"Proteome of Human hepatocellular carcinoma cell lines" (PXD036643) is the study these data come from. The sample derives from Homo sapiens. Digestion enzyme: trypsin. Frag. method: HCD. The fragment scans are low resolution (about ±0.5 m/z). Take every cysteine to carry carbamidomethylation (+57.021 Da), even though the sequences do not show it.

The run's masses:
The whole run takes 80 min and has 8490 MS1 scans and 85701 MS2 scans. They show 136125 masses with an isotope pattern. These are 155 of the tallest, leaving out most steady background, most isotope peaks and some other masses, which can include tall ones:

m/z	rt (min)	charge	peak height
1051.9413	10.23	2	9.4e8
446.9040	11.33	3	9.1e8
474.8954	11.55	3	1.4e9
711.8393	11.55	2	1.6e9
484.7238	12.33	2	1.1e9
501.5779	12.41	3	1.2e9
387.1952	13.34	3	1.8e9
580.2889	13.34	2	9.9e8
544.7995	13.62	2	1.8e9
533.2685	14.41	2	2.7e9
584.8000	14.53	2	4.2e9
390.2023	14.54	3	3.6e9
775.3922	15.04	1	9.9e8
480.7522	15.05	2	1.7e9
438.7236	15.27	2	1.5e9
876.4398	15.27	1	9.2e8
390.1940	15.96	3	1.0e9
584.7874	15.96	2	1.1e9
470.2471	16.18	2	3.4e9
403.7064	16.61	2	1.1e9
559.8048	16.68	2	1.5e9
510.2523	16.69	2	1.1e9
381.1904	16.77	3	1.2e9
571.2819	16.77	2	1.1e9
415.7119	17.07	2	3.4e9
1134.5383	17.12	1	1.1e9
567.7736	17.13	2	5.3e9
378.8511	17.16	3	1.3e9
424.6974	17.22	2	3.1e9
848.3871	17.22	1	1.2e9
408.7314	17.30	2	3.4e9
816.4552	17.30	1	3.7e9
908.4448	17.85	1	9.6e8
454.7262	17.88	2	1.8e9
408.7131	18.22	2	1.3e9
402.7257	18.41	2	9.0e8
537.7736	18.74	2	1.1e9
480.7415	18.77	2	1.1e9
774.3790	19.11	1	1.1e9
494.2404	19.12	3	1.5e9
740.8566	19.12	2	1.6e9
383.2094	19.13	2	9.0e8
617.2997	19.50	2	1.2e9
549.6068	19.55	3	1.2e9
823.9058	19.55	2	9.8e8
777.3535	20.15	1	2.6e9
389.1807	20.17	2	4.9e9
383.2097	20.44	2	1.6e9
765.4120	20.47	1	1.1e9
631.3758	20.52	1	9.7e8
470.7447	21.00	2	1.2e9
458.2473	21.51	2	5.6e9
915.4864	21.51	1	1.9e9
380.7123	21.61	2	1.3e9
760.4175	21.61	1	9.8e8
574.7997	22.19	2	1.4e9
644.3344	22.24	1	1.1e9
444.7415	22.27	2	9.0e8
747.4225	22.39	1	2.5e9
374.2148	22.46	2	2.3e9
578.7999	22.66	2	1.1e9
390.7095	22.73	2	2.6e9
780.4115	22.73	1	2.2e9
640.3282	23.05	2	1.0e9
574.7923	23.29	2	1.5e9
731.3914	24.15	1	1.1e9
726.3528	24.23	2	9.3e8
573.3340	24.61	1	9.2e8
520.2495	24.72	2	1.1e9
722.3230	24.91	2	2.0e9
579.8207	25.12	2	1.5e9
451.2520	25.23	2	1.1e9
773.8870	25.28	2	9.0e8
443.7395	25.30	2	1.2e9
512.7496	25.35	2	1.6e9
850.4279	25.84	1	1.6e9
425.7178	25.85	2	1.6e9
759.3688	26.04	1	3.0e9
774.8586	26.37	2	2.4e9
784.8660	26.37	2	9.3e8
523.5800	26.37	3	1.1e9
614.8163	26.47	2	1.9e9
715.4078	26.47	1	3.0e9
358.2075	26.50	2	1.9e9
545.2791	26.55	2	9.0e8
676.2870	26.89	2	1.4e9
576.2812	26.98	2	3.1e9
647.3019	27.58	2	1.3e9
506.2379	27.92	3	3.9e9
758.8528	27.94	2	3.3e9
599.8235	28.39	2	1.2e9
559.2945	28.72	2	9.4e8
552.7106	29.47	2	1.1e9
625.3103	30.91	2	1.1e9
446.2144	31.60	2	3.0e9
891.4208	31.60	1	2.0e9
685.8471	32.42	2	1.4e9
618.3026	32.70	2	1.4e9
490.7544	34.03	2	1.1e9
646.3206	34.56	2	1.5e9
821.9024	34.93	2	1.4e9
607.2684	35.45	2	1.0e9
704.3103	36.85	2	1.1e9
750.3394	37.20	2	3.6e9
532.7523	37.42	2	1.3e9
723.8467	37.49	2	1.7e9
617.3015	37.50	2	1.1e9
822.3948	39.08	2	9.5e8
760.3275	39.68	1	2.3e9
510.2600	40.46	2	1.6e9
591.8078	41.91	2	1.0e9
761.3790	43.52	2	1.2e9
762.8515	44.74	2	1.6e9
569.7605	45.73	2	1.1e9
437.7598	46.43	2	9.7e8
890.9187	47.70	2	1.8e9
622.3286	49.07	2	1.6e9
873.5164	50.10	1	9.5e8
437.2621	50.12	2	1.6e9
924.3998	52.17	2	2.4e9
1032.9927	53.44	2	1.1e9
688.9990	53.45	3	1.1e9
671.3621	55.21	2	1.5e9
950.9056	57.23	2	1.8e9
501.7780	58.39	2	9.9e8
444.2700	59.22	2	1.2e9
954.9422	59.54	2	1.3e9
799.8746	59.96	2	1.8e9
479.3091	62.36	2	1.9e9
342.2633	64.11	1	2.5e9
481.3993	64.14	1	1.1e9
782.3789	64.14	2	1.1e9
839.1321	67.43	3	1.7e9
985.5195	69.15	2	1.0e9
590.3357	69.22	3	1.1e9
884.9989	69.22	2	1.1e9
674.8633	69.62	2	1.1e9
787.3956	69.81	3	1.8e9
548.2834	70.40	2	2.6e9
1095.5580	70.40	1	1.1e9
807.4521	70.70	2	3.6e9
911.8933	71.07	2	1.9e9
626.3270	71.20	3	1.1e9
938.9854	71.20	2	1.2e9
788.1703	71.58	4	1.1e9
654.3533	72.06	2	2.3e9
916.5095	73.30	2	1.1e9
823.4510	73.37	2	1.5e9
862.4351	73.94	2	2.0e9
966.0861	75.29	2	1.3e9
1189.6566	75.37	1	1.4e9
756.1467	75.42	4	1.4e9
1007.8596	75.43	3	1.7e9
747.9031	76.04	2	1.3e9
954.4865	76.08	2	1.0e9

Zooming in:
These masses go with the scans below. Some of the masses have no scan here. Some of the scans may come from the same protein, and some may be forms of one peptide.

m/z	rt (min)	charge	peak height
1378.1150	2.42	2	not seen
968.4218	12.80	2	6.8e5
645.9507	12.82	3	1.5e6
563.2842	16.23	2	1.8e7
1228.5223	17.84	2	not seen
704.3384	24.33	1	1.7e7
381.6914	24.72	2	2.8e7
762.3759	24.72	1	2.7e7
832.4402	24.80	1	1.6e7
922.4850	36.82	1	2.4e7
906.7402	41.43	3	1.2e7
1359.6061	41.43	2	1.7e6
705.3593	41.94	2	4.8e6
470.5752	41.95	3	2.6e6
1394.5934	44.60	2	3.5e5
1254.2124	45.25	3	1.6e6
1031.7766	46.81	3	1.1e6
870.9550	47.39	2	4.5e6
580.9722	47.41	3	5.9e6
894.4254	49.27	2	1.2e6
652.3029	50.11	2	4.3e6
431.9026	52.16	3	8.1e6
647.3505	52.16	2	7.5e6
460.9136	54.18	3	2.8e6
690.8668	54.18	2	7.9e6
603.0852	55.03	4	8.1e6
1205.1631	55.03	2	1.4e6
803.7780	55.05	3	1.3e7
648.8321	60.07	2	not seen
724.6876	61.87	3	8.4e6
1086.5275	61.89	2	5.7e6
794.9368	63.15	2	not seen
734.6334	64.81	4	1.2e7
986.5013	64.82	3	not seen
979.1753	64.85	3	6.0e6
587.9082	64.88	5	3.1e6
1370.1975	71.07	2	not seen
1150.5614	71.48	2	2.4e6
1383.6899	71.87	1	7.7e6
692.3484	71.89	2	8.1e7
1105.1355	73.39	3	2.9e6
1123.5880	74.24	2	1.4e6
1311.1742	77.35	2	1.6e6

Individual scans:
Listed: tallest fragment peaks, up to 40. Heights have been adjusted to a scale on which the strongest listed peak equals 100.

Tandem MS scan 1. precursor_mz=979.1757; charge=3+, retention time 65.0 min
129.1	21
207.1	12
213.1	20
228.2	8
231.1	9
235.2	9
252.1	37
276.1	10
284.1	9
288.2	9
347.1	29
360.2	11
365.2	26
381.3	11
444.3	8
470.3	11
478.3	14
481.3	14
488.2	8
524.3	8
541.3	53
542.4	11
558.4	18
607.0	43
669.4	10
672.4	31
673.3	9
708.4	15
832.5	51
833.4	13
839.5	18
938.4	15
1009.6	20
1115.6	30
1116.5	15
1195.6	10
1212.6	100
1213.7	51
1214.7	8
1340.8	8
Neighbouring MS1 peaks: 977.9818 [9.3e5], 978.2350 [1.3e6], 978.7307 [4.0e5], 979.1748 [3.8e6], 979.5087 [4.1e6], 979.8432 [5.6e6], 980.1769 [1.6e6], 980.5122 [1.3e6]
Candidate sequences:
1. HNLITEMVALNPDFKPPADYKPPATR - 99%
Peaks accounted for: y_2+ (276.1); y_3+ (347.1); y_4+ (444.3); y_5+ (541.3); y_6+ (669.4); y_7+ (832.5); y_10+ (1115.6); y_10++ (558.4); y_11+ (1212.6); y_11++ (607.0); y_12+ (1340.8); b_2+ (252.1); b_3+ (365.2); b_4+ (478.3); b_6+ (708.4); b_7+ (839.5); b_8+ (938.4); b_9+ (1009.6); y_5-NH3+ (524.3); y_11-NH3+ (1195.6); b_2-NH3+ (235.2); y_5+ M+1 (542.4); y_7+ M+1 (833.4); y_10+ M+1 (1116.5); y_11+ M+1 (1213.7)

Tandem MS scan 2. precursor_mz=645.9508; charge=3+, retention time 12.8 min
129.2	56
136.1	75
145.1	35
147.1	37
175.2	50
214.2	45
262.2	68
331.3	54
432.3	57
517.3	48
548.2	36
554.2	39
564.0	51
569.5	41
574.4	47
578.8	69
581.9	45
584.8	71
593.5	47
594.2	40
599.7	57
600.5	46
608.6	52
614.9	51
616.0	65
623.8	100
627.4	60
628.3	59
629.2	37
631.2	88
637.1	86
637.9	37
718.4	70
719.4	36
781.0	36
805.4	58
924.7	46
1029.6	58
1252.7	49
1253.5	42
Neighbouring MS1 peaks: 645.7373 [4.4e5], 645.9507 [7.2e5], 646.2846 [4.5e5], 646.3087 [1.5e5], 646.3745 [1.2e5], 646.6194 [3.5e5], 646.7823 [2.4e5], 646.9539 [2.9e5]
Candidate sequences:
1. GSSGSPAHAESYSSGGGGQQK - 90%
Peaks accounted for: y_1+ (147.1); y_5+ (517.3); y_6+ (574.4); y_7+ (631.2); y_8+ (718.4); y_9+ (805.4); y_16++ (781.0); b_2+ (145.1); y_1-H2O+ (129.2); Y immonium (136.1); y_8+ M+1 (719.4)

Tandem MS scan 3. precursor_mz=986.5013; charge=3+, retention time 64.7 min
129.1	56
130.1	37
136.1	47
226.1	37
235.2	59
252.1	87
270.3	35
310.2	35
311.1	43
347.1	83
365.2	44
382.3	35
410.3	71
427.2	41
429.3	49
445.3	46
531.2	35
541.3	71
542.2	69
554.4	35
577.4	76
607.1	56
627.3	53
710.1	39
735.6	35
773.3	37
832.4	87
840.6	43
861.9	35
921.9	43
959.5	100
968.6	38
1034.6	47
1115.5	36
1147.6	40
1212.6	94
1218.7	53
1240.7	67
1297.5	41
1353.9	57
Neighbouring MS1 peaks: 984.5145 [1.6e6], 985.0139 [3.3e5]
Candidate sequences:
1. HNLITEMVALNPDFKPPADYKPPATR with a sodium ion in place of a proton (+21.982 Da); the site is not settled - 40%
Peaks accounted for: y_3+ (347.1); y_5+ (541.3); y_7+ (832.4); y_10+ (1115.5); y_11+ (1212.6); y_22++ (1240.7); y_24++ (1353.9); b_2+ (252.1); b_3+ (365.2); b_16++ (921.9); Y immonium (136.1)

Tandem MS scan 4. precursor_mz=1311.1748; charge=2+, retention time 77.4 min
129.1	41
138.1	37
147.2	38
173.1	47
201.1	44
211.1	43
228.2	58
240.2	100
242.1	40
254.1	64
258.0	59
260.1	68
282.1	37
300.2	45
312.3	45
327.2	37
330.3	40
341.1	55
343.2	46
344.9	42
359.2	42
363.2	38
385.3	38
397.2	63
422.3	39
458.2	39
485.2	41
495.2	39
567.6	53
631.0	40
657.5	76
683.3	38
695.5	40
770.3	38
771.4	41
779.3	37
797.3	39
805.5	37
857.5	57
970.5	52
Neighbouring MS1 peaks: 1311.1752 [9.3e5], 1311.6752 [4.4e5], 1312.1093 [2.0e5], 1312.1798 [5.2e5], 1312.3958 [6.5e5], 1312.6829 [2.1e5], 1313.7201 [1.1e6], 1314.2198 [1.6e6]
Candidate sequences:
1. ASVVTASSGSALQYDTLISLMEHLK - 90%
Peaks accounted for: y_2+ (260.1); y_3+ (397.2); y_6+ (770.3); y_7+ (857.5); y_8+ (970.5); b_3+ (258.0); b_5+ (458.2); y_2-H2O+ (242.1)

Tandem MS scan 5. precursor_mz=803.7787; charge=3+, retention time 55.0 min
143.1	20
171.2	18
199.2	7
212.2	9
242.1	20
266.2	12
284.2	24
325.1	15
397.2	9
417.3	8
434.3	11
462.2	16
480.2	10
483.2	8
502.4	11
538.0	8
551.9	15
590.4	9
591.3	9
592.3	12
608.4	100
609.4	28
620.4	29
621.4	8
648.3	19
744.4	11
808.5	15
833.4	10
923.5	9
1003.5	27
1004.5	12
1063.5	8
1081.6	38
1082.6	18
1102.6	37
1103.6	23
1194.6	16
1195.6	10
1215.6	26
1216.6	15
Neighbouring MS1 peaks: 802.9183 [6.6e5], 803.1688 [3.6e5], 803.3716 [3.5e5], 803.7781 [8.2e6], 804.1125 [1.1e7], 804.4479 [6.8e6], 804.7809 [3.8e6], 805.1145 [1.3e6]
Candidate sequences:
1. GLAIQHPGTQVLIGTDSIPNLHK - 99%
Peaks accounted for: y_2+ (284.2); y_3+ (397.2); y_3++ (199.2); y_5+ (608.4); y_7+ (808.5); y_8+ (923.5); y_8++ (462.2); y_10+ (1081.6); y_11+ (1194.6); b_2+ (171.2); b_3+ (242.1); b_5+ (483.2); b_6+ (620.4); b_10+ (1003.5); b_10++ (502.4); b_11+ (1102.6); b_11++ (551.9); b_12+ (1215.6); y_2-H2O+ (266.2); y_5-H2O+ (590.4); a_2+ (143.1); a_6+ (592.3); y_10-H2O+ or b_21++ (1063.5); y_5+ M+1 (609.4); b_6+ M+1 (621.4); b_10+ M+1 (1004.5); y_10+ M+1 (1082.6); b_11+ M+1 (1103.6); y_11+ M+1 (1195.6); b_12+ M+1 (1216.6)

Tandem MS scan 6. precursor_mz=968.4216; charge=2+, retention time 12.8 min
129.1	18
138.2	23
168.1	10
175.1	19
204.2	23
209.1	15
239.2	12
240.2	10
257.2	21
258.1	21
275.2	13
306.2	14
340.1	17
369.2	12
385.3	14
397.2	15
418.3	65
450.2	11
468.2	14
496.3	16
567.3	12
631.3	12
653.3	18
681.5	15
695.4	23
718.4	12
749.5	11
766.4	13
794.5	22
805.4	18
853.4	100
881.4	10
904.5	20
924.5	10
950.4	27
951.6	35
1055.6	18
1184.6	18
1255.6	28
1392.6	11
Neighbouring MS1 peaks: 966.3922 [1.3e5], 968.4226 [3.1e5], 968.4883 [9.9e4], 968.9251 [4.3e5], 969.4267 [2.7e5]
Same neutral mass as scan 2, in a different charge state and at about the same time. Shared peaks include scan 2's y_7+, y_8+ and y_9+.
Candidate sequences:
1. GSSGSPAHAESYSSGGGGQQK - 90%
Peaks accounted for: y_2+ (275.2); y_7+ (631.3); y_8+ (718.4); y_9+ (805.4); y_11+ (1055.6); y_12+ (1184.6); y_13+ (1255.6); y_14+ (1392.6); b_8+ (681.5); b_10+ (881.4); y_1-H2O+ (129.1); y_2-H2O+ (257.2); y_2-NH3+ (258.1); y_3-H2O+ (385.3); a_3+ (204.2); a_8+ (653.3); b_11-H2O+ or y_10-H2O+ (950.4)

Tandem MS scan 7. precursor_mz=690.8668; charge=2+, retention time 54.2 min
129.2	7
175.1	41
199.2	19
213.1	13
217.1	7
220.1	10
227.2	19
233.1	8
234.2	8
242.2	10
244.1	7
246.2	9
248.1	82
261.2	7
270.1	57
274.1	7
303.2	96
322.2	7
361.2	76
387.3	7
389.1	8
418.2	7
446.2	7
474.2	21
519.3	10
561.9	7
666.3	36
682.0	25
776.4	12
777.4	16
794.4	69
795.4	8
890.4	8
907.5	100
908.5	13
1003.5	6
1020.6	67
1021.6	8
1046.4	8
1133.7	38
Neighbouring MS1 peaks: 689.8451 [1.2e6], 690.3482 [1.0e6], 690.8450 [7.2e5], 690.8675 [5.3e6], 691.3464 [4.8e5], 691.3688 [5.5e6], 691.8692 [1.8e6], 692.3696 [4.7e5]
Candidate sequences:
1. SCLLLQFTDKR - 99%
Peaks accounted for: y_1+ (175.1); y_2+ (303.2); y_3+ (418.2); y_4+ (519.3); y_5+ (666.3); y_6+ (794.4); y_7+ (907.5); y_8+ (1020.6); y_9+ (1133.7); b_2+ (248.1); b_3+ (361.2); b_4+ (474.2); y_6-H2O+ (776.4); y_6-NH3+ (777.4); y_7-NH3+ (890.4); y_8-NH3+ (1003.5); a_2+ (220.1); a_4+ (446.2); p-H2O++ (682.0); y_6+ M+1 (795.4); y_7+ M+1 (908.5); y_8+ M+1 (1021.6)

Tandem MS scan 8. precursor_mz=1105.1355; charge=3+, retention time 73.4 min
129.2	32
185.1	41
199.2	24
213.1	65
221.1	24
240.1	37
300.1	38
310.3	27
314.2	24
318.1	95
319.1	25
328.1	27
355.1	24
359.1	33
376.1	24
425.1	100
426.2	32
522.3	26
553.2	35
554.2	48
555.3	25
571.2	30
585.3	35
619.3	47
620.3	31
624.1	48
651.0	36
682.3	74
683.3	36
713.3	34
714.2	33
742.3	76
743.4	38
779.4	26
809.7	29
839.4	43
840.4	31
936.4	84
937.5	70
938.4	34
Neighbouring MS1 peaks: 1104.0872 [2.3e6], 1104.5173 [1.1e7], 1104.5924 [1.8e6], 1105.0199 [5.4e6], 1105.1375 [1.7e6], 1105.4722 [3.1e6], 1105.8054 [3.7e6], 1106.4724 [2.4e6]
Candidate sequences:
1. EQDDTAAMLADFIDCPPDDEKPPPPTEPDS - 60%
Peaks accounted for: y_2+ (221.1); y_3+ (318.1); y_7+ (742.3); y_8+ (839.4); y_9+ (936.4); y_15++ (809.7); b_2-H2O+ (240.1); b_3-H2O+ (355.1); b_5-H2O+ (571.2); b_7-H2O+ (713.3); y_7+ M+1 (743.4)

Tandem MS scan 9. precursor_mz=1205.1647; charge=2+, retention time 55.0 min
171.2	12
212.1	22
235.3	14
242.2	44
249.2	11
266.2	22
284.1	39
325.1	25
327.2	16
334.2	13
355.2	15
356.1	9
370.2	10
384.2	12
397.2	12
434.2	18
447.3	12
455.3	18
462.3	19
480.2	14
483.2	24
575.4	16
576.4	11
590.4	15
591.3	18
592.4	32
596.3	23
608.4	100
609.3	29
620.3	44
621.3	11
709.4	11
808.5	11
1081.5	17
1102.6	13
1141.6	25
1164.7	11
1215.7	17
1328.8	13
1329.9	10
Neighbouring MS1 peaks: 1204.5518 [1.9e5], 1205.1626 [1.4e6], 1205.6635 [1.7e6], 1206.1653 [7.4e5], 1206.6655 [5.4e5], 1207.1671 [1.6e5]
The same neutral mass as scan 5, in a different charge state and at about the same time. The peaks in common include scan 5's b_6+, b_11+, b_12+, y_2+, y_3+, y_5+, y_7+ and y_10+.
Candidate sequences:
1. GLAIQHPGTQVLIGTDSIPNLHK - 99%
Peaks accounted for: y_2+ (284.1); y_3+ (397.2); y_5+ (608.4); y_7+ (808.5); y_10+ (1081.5); b_2+ (171.2); b_3+ (242.2); b_4+ (355.2); b_5+ (483.2); b_6+ (620.3); b_11+ (1102.6); b_12+ (1215.7); b_13+ (1328.8); y_2-H2O+ (266.2); y_5-H2O+ (590.4); y_5-NH3+ (591.3); a_4+ (327.2); a_5+ (455.3); a_6+ (592.4); y_5+ M+1 (609.3); b_6+ M+1 (621.3); b_13+ M+1 (1329.9)

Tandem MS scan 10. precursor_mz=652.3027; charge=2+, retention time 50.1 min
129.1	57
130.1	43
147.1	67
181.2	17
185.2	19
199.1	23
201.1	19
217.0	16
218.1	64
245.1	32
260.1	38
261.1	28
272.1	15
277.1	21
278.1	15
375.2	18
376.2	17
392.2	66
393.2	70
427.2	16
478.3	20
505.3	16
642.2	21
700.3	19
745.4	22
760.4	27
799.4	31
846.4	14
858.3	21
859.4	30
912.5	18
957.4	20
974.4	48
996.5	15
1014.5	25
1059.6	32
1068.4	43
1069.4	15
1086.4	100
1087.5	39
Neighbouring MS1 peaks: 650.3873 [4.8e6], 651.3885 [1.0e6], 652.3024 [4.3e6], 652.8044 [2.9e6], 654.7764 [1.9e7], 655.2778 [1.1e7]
Candidate sequences:
1. ESLDVYELDAK plus a sodium ion in place of a proton (+21.982 Da), site not determined - 90%
Peaks accounted for: y_1+ (147.1); y_2+ (218.1); y_6+ (760.4); y_7+ (859.4); y_8+ (974.4); y_9+ (1087.5); b_2+ (217.0); b_7+ (858.3); b_9+ (1086.4); y_1-H2O+ (129.1); y_2-NH3+ (201.1); y_8-NH3+ (957.4); b_2-H2O+ (199.1); b_4-H2O+ (427.2); b_9-H2O+ (1068.4); b_9-H2O+ M+1 (1069.4)

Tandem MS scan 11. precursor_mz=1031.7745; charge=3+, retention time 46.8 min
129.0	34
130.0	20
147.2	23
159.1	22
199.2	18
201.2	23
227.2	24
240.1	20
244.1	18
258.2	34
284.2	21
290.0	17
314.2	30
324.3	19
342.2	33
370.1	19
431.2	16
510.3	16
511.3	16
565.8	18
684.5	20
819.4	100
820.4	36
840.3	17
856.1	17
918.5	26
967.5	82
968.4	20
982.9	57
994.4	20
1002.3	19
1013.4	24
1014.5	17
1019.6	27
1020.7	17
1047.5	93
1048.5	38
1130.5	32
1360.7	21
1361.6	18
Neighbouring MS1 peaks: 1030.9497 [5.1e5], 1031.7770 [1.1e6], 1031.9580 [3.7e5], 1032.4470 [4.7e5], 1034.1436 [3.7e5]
Candidate sequences:
1. REFITGDVEPTDAESEWHSENEEEEK picked at isotope +1 - 75%
2. REFITGDVEPTDAESEWHSEN(deam)EEEEK - 15%
Peaks accounted for (best match): y_1+ (147.2); y_9+ (1130.5); y_9++ (565.8); b_5++ (324.3); b_7+ (819.4); b_8+ (918.5); b_9+ (1047.5); b_12+ (1360.7); b_25+++ (982.9); a_2+ (258.2); a_9+ (1019.6); a_1+ or y_1-H2O+ (129.0); W immonium (159.1); b_7+ M+1 (820.4); b_9+ M+1 (1048.5); b_12+ M+1 (1361.6)

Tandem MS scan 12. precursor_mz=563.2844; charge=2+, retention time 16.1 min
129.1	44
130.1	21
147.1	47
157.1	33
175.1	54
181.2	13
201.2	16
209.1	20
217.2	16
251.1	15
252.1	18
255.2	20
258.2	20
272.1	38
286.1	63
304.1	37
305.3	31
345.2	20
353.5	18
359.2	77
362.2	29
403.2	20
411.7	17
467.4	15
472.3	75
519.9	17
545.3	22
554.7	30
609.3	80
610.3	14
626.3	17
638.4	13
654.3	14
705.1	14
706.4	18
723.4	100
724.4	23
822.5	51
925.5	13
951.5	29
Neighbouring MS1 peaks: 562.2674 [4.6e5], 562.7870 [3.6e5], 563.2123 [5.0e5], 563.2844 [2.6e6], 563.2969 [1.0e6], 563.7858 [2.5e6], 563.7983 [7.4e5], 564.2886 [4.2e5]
Candidate sequences:
1. SSEVNHLSPR - 99%
Peaks accounted for: y_2+ (272.1); y_3+ (359.2); y_4+ (472.3); y_5+ (609.3); y_6+ (723.4); y_6++ (362.2); y_7+ (822.5); y_7++ (411.7); y_9++ (519.9); b_3+ (304.1); b_4+ (403.2); b_6+ (654.3); y_2-NH3+ (255.2); y_6-NH3+ (706.4); b_3-H2O+ (286.1); a_2+ (147.1); a_6+ (626.3); b_2-H2O+ or y_1-H2O+ (157.1); b_2+ or y_1+ (175.1); y_8-H2O++ or b_9-H2O++ (467.4); y_8+ or b_9+ (951.5); p-H2O++ (554.7); y_5+ M+1 (610.3); y_6+ M+1 (724.4)

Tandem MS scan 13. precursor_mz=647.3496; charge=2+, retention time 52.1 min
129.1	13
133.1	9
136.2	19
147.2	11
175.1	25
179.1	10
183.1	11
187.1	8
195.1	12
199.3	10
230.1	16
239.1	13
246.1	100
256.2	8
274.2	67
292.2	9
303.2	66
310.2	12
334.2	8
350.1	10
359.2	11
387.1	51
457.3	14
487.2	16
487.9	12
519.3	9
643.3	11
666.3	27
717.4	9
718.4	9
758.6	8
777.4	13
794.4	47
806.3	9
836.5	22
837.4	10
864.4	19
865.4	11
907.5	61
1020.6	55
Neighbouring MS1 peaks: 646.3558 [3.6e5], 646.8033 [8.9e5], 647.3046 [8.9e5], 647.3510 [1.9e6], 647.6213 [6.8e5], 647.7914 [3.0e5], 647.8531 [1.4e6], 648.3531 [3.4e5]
Compared with scan 7, this peptide measures about 87.03 Da lighter. Recurring here: that scan's y_1+, y_2+, y_4+, y_5+, y_6+, y_7+ and y_8+. Moved by the same mass: that scan's b_3+ to 274.2 (b_2+ here), b_4+ to 387.1 (b_3+ here).
Candidate sequences:
1. CLLLQFTDKR - 99%
Peaks accounted for: y_1+ (175.1); y_2+ (303.2); y_4+ (519.3); y_5+ (666.3); y_5++ (334.2); y_6+ (794.4); y_7+ (907.5); y_8+ (1020.6); b_2+ (274.2); b_3+ (387.1); y_6-NH3+ (777.4); b_2-H2O+ (256.2); a_1+ (133.1); a_2+ (246.1); a_3+ (359.2)

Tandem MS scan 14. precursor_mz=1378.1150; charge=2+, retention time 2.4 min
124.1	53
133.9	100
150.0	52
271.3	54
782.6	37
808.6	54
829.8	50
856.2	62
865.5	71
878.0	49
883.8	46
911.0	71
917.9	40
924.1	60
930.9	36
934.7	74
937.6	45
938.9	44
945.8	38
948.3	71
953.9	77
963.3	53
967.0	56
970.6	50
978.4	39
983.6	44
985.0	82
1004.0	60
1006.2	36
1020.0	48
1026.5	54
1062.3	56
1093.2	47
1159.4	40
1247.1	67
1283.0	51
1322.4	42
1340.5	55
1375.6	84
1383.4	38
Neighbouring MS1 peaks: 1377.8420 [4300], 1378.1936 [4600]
Candidate sequences: not identified

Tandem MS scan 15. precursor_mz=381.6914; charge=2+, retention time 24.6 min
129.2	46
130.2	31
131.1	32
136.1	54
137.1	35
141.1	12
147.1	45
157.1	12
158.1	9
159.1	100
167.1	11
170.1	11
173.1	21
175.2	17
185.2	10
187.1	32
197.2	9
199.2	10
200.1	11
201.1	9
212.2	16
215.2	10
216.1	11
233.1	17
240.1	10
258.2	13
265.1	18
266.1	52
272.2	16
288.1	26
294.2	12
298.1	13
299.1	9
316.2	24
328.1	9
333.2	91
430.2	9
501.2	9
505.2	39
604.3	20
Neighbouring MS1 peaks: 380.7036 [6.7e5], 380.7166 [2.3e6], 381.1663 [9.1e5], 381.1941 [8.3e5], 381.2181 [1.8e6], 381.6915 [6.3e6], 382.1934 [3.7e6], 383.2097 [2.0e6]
Candidate sequences:
1. GTVGDWK - 99%
Peaks accounted for: y_1+ (147.1); y_2+ (333.2); y_4+ (505.2); y_5+ (604.3); b_3+ (258.2); b_5+ (430.2); y_1-H2O+ (129.2); y_2-NH3+ (316.2); b_2-H2O+ (141.1); b_3-H2O+ (240.1); a_2+ (131.1)

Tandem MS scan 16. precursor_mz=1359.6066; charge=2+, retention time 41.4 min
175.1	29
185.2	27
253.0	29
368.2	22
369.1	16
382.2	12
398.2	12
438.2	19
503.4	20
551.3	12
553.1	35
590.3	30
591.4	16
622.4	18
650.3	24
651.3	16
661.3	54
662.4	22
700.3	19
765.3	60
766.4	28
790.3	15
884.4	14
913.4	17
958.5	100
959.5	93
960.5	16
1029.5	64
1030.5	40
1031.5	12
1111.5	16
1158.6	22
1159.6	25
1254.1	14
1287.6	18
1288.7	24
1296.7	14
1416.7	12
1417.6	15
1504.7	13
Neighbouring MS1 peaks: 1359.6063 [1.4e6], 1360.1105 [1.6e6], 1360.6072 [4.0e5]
Candidate sequences:
1. VIGQDHDFSESSEEEAPAEASSGALR - 99%
Peaks accounted for: y_1+ (175.1); y_5+ (503.4); y_6+ (590.3); y_7+ (661.3); y_8+ (790.3); y_10+ (958.5); y_11+ (1029.5); y_12+ (1158.6); y_13+ (1287.6); y_14+ (1416.7); b_4+ (398.2); b_6+ (650.3); b_7+ (765.3); b_10-NH3+ (1111.5); a_2+ (185.2); a_8+ (884.4); y_7+ M+1 (662.4); b_7+ M+1 (766.4); y_11+ M+1 (1030.5)

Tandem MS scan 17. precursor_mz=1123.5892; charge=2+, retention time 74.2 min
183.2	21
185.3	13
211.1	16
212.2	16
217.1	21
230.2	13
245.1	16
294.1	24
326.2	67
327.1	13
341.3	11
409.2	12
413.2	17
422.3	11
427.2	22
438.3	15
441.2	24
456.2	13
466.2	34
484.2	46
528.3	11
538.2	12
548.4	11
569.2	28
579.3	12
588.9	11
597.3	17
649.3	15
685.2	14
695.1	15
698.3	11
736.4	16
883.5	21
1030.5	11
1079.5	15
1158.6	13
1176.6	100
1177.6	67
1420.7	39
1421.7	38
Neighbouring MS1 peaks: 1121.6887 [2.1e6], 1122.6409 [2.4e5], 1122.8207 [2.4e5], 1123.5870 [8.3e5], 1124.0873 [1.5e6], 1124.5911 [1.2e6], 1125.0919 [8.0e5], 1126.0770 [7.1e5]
Candidate sequences:
1. QTPLDTGIPFPPVFSTSSAGVK - 90%
Peaks accounted for: y_6+ (548.4); y_7+ (649.3); y_8+ (736.4); y_9+ (883.5); y_11+ (1079.5); y_12+ (1176.6); y_12++ (588.9); y_14+ (1420.7); b_2+ (230.2); y_12-H2O+ (1158.6); b_4-H2O+ (422.3); b_5-NH3+ (538.2); a_7+ (685.2); y_12+ M+1 (1177.6); y_14+ M+1 (1421.7)

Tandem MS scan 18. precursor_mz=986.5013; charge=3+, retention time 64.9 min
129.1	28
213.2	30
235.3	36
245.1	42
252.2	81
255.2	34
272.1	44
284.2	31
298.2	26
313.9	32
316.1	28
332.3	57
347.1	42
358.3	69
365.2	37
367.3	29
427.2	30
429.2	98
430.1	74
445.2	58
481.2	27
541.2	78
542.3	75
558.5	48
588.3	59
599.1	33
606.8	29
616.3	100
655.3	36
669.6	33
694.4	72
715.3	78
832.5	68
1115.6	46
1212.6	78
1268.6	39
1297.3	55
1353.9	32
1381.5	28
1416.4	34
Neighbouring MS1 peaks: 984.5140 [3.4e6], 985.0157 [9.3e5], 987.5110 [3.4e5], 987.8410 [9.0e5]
Candidate sequences:
1. HNLITEMVALNPDFKPPADYKPPATR with a sodium ion in place of a proton (+21.982 Da); the site is not settled - 40%
Peaks accounted for: y_3+ (347.1); y_5+ (541.2); y_6+ (669.6); y_7+ (832.5); y_10+ (1115.6); y_10++ (558.5); y_11+ (1212.6); y_11++ (606.8); y_23++ (1297.3); y_24++ (1353.9); b_2+ (252.2); b_3+ (365.2); b_8++ (481.2)

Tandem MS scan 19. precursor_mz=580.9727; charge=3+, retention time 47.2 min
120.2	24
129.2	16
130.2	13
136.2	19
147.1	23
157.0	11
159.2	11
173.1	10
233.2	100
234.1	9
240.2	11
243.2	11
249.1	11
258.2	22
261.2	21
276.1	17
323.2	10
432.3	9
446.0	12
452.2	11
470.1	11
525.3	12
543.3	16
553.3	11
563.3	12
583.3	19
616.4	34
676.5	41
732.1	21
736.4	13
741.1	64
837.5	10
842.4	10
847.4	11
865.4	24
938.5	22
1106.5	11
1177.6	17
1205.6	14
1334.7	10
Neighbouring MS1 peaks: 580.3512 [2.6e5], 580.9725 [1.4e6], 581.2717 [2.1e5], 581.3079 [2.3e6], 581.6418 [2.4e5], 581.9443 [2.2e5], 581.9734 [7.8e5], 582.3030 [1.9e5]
Candidate sequences:
1. FIEWARPPQPSGVEK - 99%
Peaks accounted for: y_1+ (147.1); y_2+ (276.1); y_4+ (432.3); y_6+ (616.4); y_9+ (938.5); y_9++ (470.1); y_11++ (583.3); y_12++ (676.5); y_13++ (741.1); b_2+ (261.2); b_9++ (563.3); y_1-H2O+ (129.2); y_2-H2O+ (258.2); y_12-NH3+ (1334.7); y_13-H2O++ (732.1); b_2-H2O+ (243.2); b_10-NH3+ (1205.6); a_2+ (233.2); W immonium (159.2)

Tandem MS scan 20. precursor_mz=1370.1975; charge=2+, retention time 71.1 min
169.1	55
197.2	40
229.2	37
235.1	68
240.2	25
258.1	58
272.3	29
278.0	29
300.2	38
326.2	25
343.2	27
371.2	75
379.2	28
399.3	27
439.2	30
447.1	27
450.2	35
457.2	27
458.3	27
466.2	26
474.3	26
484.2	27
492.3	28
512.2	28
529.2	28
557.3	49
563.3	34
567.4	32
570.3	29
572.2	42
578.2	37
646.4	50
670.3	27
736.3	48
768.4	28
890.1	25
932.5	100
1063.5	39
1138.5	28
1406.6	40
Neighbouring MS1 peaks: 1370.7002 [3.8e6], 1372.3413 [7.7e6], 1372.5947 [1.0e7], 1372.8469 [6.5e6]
Candidate sequences:
1. AGELWLPHGTVATPVFMPVGTQATMK - 99%
Peaks accounted for: y_2+ (278.0); y_3+ (379.2); y_4+ (450.2); y_5+ (578.2); y_7+ (736.3); y_9+ (932.5); y_10+ (1063.5); y_13+ (1406.6); y_17++ (890.1); b_3+ (258.1); b_4+ (371.2); b_5+ (557.3); b_6+ (670.3); b_3-H2O+ (240.2); a_4+ (343.2); a_5+ (529.2)

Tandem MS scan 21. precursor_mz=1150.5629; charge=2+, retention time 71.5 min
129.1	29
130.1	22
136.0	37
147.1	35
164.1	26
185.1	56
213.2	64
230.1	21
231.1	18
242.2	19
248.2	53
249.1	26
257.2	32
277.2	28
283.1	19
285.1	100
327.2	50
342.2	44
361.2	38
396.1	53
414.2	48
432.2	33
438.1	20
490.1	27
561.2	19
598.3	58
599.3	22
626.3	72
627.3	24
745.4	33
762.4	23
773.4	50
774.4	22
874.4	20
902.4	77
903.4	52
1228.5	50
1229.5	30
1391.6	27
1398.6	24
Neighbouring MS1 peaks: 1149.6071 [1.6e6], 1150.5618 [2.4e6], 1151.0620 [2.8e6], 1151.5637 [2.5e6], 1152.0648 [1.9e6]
Candidate sequences:
1. VLEFHFEPNDYFTNSVLTK - 99%
Peaks accounted for: y_1+ (147.1); y_2+ (248.2); y_3+ (361.2); y_7+ (762.4); y_12+ (1398.6); b_2+ (213.2); b_3+ (342.2); b_5+ (626.3); b_6+ (773.4); b_7+ (902.4); b_10+ (1228.5); b_11+ (1391.6); y_1-H2O+ (129.1); y_2-H2O+ (230.1); a_2+ (185.1); a_5+ (598.3); a_7+ (874.4); a_6+ or y_7-NH3+ (745.4); Y immonium (136.0); b_5+ M+1 (627.3); b_6+ M+1 (774.4); b_7+ M+1 (903.4); b_10+ M+1 (1229.5)

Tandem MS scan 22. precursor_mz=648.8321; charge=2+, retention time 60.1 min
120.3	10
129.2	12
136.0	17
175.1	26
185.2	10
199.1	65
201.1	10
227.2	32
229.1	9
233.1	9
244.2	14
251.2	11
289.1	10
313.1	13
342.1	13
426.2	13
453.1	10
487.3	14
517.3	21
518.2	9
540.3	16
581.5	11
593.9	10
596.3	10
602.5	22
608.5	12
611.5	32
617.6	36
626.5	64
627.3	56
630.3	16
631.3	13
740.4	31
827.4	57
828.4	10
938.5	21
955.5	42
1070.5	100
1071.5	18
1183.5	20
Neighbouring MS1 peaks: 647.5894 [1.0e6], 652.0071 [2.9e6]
Candidate sequences:
1. ILDQSISSFMR - 99%
Peaks accounted for: y_1+ (175.1); y_3+ (453.1); y_4+ (540.3); y_5+ (627.3); y_6+ (740.4); y_7+ (827.4); y_8+ (955.5); y_9+ (1070.5); y_10+ (1183.5); b_2+ (227.2); b_3+ (342.1); y_2-NH3+ (289.1); y_8-NH3+ (938.5); a_2+ (199.1); y_7+ M+1 (828.4); y_9+ M+1 (1071.5)

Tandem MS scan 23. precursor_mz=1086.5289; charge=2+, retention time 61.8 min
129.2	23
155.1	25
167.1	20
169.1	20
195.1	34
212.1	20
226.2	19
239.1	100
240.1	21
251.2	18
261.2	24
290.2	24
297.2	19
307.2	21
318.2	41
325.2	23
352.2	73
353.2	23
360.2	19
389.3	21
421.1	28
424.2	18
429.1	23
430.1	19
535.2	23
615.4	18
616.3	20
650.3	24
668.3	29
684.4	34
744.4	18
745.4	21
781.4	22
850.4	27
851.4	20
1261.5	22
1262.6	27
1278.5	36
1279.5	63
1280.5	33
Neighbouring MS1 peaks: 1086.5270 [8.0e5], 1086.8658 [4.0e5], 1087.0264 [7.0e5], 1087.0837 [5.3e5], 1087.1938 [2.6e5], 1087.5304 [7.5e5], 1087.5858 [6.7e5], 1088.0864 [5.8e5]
Candidate sequences:
1. THLSTQLLPPSFWENNCK - 99%
Peaks accounted for: y_2+ (307.2); y_3+ (421.1); y_4+ (535.2); y_6+ (850.4); y_10+ (1278.5); b_2+ (239.1); b_3+ (352.2); b_6+ (668.3); b_7+ (781.4); y_1-H2O+ (129.2); y_2-NH3+ (290.2); y_10-NH3+ (1261.5); b_6-H2O+ (650.3); b_3+ M+1 (353.2)

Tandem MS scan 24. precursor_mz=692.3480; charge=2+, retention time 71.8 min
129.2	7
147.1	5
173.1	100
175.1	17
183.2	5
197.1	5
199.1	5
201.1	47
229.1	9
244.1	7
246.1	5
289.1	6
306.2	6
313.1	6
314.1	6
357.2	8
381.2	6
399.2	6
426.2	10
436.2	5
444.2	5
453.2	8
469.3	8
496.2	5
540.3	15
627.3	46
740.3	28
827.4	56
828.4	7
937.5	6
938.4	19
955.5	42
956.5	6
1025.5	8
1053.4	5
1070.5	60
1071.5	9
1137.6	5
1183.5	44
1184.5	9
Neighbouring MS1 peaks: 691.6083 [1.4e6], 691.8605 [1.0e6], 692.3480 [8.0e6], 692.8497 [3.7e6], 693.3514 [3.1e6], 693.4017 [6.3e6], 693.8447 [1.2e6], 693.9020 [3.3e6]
Relative to scan 22, the neutral mass is about 87.03 Da heavier. The peaks in common include that scan's y_1+, y_3+, y_5+, y_6+, y_7+, y_8+, y_9+ and y_10+. Moved by the same mass: scan 22's b_2+ to 314.1 (b_3+ here).
Candidate sequences:
1. SILDQSISSFMR - 99%
Peaks accounted for: y_1+ (175.1); y_2+ (306.2); y_3+ (453.2); y_5+ (627.3); y_6+ (740.3); y_7+ (827.4); y_8+ (955.5); y_9+ (1070.5); y_10+ (1183.5); b_2+ (201.1); b_3+ (314.1); y_2-NH3+ (289.1); y_3-NH3+ (436.2); y_8-H2O+ (937.5); y_8-NH3+ (938.4); y_8-H2O++ (469.3); y_9-NH3+ (1053.4); b_2-H2O+ (183.2); a_2+ (173.1); y_4+ or b_5-NH3+ (540.3); y_7+ M+1 (828.4); y_8+ M+1 (956.5); y_9+ M+1 (1071.5); y_10+ M+1 (1184.5)

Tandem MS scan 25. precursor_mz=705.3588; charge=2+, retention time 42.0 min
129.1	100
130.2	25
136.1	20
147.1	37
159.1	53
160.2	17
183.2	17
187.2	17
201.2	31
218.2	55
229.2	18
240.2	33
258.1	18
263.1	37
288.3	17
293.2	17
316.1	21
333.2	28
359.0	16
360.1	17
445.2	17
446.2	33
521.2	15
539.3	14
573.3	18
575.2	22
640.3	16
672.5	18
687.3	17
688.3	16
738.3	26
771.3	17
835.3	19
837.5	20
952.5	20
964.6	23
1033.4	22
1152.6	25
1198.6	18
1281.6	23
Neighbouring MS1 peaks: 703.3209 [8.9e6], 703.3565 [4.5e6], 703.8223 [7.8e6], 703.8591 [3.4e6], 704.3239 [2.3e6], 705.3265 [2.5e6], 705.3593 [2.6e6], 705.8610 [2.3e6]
Compared with scan 10, this peptide measures about 106.11 Da heavier. The peaks in common include that scan's y_1+ and y_2+. Moved by the same mass: that scan's b_7+ to 964.6 (b_8+ here).
Candidate sequences:
1. KESLDVYELDAK - 99%
Peaks accounted for: y_1+ (147.1); y_2+ (218.2); y_3+ (333.2); y_4+ (446.2); y_5+ (575.2); y_6+ (738.3); y_7+ (837.5); y_8+ (952.5); y_10+ (1152.6); y_11+ (1281.6); b_2+ (258.1); b_5+ (573.3); b_6+ (672.5); b_7+ (835.3); b_8+ (964.6); b_9++ (539.3); y_1-H2O+ (129.1); y_2-NH3+ (201.2); y_3-NH3+ (316.1); b_2-H2O+ (240.2); Y immonium (136.1)

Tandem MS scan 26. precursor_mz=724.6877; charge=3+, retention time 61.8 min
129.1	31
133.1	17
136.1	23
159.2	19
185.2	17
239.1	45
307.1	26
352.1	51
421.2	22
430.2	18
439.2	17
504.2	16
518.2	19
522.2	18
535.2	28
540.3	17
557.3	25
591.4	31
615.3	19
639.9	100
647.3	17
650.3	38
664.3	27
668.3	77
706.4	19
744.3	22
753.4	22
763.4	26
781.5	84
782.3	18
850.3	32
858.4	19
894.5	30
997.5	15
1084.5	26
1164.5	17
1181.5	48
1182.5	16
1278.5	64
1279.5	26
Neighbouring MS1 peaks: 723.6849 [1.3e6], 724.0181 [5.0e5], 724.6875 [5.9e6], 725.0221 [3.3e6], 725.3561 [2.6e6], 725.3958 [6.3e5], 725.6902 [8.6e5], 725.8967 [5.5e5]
Same neutral mass as scan 23, at another charge and at about the same time. Recurring here: scan 23's b_2+, b_3+, b_6+, b_7+, y_2+, y_4+, y_6+ and y_10+.
Candidate sequences:
1. THLSTQLLPPSFWENNCK - 99%
Peaks accounted for: y_2+ (307.1); y_4+ (535.2); y_5+ (664.3); y_6+ (850.3); y_7+ (997.5); y_8+ (1084.5); y_9+ (1181.5); y_9++ (591.4); y_10+ (1278.5); y_10++ (639.9); b_2+ (239.1); b_3+ (352.1); b_4+ (439.2); b_5+ (540.3); b_6+ (668.3); b_7+ (781.5); b_8+ (894.5); y_1-H2O+ (129.1); y_4-NH3+ (518.2); y_5-NH3+ (647.3); y_9-NH3+ (1164.5); y_14-H2O++ (858.4); b_5-H2O+ (522.2); b_6-H2O+ (650.3); b_7-H2O+ (763.4); y_3+ or b_4-H2O+ (421.2); W immonium (159.2); b_7+ M+1 (782.3); y_9+ M+1 (1182.5); y_10+ M+1 (1279.5)

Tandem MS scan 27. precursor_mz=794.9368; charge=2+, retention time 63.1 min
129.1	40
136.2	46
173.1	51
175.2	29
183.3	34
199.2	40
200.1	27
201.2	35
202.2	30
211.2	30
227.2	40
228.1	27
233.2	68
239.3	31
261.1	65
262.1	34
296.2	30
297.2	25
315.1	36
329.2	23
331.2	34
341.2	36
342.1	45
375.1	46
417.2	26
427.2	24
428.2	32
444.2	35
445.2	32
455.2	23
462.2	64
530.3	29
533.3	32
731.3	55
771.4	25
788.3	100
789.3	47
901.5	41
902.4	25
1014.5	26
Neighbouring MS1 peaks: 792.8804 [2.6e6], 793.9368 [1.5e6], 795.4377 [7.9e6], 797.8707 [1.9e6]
Candidate sequences:
1. LFNSLLLGPTASNNK - 99%
Peaks accounted for: y_5+ (533.3); y_7+ (731.3); y_8+ (788.3); y_9+ (901.5); y_10+ (1014.5); y_1-H2O+ (129.1); y_8-NH3+ (771.4); b_4-H2O+ (444.2); a_2+ (233.2); y_2+ or b_2+ (261.1); y_3+ or b_3+ (375.1); y_4+ or b_4+ (462.2); y_8+ M+1 (789.3); y_9+ M+1 (902.4)

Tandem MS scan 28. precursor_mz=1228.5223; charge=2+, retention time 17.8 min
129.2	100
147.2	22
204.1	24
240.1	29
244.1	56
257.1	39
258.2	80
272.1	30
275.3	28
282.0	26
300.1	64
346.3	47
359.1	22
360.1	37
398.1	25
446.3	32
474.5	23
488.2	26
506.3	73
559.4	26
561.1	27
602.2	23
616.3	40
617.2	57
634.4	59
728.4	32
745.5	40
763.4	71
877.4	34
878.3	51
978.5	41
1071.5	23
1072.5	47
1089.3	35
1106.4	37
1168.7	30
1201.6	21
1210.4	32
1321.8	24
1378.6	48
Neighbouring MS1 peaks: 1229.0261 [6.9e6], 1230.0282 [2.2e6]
Candidate sequences:
1. DTTSDKDDSLGSQQTNEQCAQK - 99%
Peaks accounted for: y_1+ (147.2); y_2+ (275.3); y_3+ (346.3); y_4+ (506.3); y_5+ (634.4); y_7+ (877.4); y_8+ (978.5); y_9+ (1106.4); y_11+ (1321.8); y_12+ (1378.6); b_8+ (878.3); y_1-H2O+ (129.2); y_2-H2O+ (257.1); y_2-NH3+ (258.2); y_4-H2O+ (488.2); y_5-H2O+ (616.3); b_3-H2O+ (300.1); b_11-H2O++ (559.4); y_6+ or b_7+ (763.4)

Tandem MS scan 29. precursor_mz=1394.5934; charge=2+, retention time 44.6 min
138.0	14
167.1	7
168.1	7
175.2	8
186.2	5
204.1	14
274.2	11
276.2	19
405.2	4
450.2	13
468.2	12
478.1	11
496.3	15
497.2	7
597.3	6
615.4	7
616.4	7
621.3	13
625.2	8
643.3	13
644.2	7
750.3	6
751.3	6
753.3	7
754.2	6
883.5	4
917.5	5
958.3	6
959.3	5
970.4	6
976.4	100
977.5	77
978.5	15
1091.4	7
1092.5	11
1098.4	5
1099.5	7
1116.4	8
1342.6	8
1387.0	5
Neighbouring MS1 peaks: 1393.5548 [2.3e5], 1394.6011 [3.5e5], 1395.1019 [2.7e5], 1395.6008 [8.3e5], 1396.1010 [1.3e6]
Candidate sequences:
1. EATGHFQESEPFSHIDPEESEETR - 90%
Peaks accounted for: y_1+ (175.2); y_2+ (276.2); y_3+ (405.2); y_5+ (621.3); y_6+ (750.3); y_8+ (976.4); y_9+ (1091.4); b_5+ (496.3); b_6+ (643.3); b_10+ (1116.4); b_5-H2O+ (478.1); b_6-H2O+ (625.2); b_7-H2O+ (753.3); b_8-NH3+ (883.5); b_9-NH3+ (970.4); b_10-H2O+ (1098.4); b_10-NH3+ (1099.5); b_12-H2O+ (1342.6); a_3+ (274.2); a_5+ (468.2); a_6+ (615.4); b_5+ M+1 (497.2); b_6+ M+1 (644.2); y_8+ M+1 (977.5)

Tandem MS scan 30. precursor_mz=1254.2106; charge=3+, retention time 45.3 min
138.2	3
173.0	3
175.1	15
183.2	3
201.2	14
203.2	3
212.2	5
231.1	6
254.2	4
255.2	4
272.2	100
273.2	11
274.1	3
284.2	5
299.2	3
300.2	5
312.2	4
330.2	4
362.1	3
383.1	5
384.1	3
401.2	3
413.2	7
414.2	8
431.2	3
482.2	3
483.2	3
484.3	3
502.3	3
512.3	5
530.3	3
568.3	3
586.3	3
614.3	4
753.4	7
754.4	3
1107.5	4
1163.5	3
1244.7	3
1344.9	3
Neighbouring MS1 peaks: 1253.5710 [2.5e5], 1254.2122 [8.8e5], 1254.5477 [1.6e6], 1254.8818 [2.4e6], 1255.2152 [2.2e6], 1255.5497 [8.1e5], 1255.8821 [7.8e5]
Candidate sequences:
1. AEVTEMPNSDSLPEDAEVHCDSAAVSHEPTPADPR - 60%
Peaks accounted for: y_1+ (175.1); y_2+ (272.2); y_7+ (753.4); b_2+ (201.2); b_3+ (300.2); b_4+ (401.2); b_5+ (530.3); y_2-H2O+ (254.2); b_4-H2O+ (383.1); b_5-H2O+ (512.3); a_2+ (173.0); a_5+ (502.3); y_7+ M+1 (754.4)

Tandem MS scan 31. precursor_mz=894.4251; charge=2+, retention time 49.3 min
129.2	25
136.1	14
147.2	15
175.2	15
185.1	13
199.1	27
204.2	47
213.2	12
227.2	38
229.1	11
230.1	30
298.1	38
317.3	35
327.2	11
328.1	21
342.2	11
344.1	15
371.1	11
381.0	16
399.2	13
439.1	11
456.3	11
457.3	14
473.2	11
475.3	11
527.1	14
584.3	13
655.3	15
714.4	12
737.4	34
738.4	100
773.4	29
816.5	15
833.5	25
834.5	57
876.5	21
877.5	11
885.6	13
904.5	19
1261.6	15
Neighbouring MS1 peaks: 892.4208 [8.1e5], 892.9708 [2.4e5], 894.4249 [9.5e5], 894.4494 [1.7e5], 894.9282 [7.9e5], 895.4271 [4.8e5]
Candidate sequences:
1. DNPEATQQMN(deam)DLIIGK - 90%
Peaks accounted for: y_1+ (147.2); y_2+ (204.2); y_3+ (317.3); y_7+ (773.4); y_8+ (904.5); y_11+ (1261.6); b_2+ (230.1); b_3+ (327.2); b_4+ (456.3); b_5+ (527.1); y_1-H2O+ (129.2); b_2-NH3+ (213.2); b_4-NH3+ (439.1); b_7-H2O+ (738.4); p-H2O++ (885.6)

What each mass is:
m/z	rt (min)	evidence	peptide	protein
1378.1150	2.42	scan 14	no label	-
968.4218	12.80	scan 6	GSSGSPAHAESYSSGGGGQQK	FOSL2
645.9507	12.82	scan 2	GSSGSPAHAESYSSGGGGQQK	FOSL2
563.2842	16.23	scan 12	SSEVNHLSPR	DCBLD2
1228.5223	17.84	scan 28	DTTSDKDDSLGSQQTNEQCAQK	SP100
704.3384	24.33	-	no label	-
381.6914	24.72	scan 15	GTVGDWK	SULT1C2
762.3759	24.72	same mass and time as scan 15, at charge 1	GTVGDWK	SULT1C2
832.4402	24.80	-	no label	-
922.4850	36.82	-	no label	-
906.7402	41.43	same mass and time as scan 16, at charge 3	VIGQDHDFSESSEEEAPAEASSGALR	SP100
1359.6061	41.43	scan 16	VIGQDHDFSESSEEEAPAEASSGALR	SP100
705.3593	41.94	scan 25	KESLDVYELDAK	ASAH1
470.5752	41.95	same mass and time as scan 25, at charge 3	KESLDVYELDAK	ASAH1
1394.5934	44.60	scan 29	EATGHFQESEPFSHIDPEESEETR	NCAPD2
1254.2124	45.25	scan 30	AEVTEMPNSDSLPEDAEVHCDSAAVSHEPTPADPR (uncertain)	FAM114A1, if the peptide is right
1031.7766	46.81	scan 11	REFITGDVEPTDAESEWHSENEEEEK picked at isotope +1 (uncertain)	NAP1L4
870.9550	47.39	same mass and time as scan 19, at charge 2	FIEWARPPQPSGVEK	SULT1C2
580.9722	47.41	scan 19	FIEWARPPQPSGVEK	SULT1C2
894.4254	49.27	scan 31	DNPEATQQMN(deam)DLIIGK	UBR4
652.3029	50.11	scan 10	ESLDVYELDAK with a sodium ion in place of a proton (+21.982 Da) (unlocalised)	ASAH1
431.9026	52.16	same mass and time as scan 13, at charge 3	CLLLQFTDKR	RAB2A (or a close relative)
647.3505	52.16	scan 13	CLLLQFTDKR	RAB2A (or a close relative)
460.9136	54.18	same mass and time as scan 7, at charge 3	SCLLLQFTDKR	RAB2A (or a close relative)
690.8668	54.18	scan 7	SCLLLQFTDKR	RAB2A (or a close relative)
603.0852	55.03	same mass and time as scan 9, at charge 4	GLAIQHPGTQVLIGTDSIPNLHK	UBR4
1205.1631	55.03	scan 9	GLAIQHPGTQVLIGTDSIPNLHK	UBR4
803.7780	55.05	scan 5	GLAIQHPGTQVLIGTDSIPNLHK	UBR4
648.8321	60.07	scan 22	ILDQSISSFMR	SULT1C2
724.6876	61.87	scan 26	THLSTQLLPPSFWENNCK	SULT1C2
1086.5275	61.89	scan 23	THLSTQLLPPSFWENNCK	SULT1C2
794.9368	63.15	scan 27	LFNSLLLGPTASNNK	KDM3B
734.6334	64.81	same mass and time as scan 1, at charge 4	HNLITEMVALNPDFKPPADYKPPATR	SF1
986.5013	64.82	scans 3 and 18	HNLITEMVALNPDFKPPADYKPPATR, carrying a sodium ion in place of a proton (+21.982 Da) at an undetermined site (only a guess)	SF1, if the peptide is right
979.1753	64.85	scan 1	HNLITEMVALNPDFKPPADYKPPATR	SF1
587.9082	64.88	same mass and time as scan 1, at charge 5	HNLITEMVALNPDFKPPADYKPPATR	SF1
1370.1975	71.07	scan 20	AGELWLPHGTVATPVFMPVGTQATMK	QTRT1
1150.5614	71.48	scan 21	VLEFHFEPNDYFTNSVLTK	NAP1L4
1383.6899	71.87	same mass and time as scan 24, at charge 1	SILDQSISSFMR	SULT1C2
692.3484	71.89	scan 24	SILDQSISSFMR	SULT1C2
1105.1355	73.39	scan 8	EQDDTAAMLADFIDCPPDDEKPPPPTEPDS (uncertain)	PELP1, if the peptide is right
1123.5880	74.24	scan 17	QTPLDTGIPFPPVFSTSSAGVK	KDM3B
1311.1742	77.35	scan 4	ASVVTASSGSALQYDTLISLMEHLK	UBR4

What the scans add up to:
- Scans 4, 5, 9 and 31: 3 peptides of E3 ubiquitin-protein ligase UBR4 (UBR4, Q5T4S7). These scans cover residues 3253-3277, 3935-3950 and 4728-4750 of its 5183 residues.
- Scans 7 and 13: 2 peptides of Ras-related protein Rab-2A (RAB2A, P61019). These scans cover residues 20-30 of its 212 residues. Each could also come from a close relative.
- Scans 10 and 25: 2 peptides of Acid ceramidase (ASAH1, Q13510). These scans cover residues 299-310 of its 395 residues.
- Scans 11 and 21: 2 peptides of Nucleosome assembly protein 1-like 4 (NAP1L4, Q99733). These scans cover residues 107-132 and 205-223 of its 375 residues.
- Scans 15, 19, 22, 23, 24 and 26: 5 peptides of Sulfotransferase 1C2 (SULT1C2, O00338). These scans cover residues 82-96, 108-125, 247-258 and 260-266 of its 296 residues.
- Scans 16 and 28: 2 peptides of Nuclear autoantigen Sp-100 (SP100, P23497). These scans cover residues 220-241 and 399-424 of its 879 residues.
- Scans 17 and 27: 2 peptides of Lysine-specific demethylase 3B (KDM3B, Q7LBC6). These scans cover residues 1273-1287 and 1306-1327 of its 1761 residues.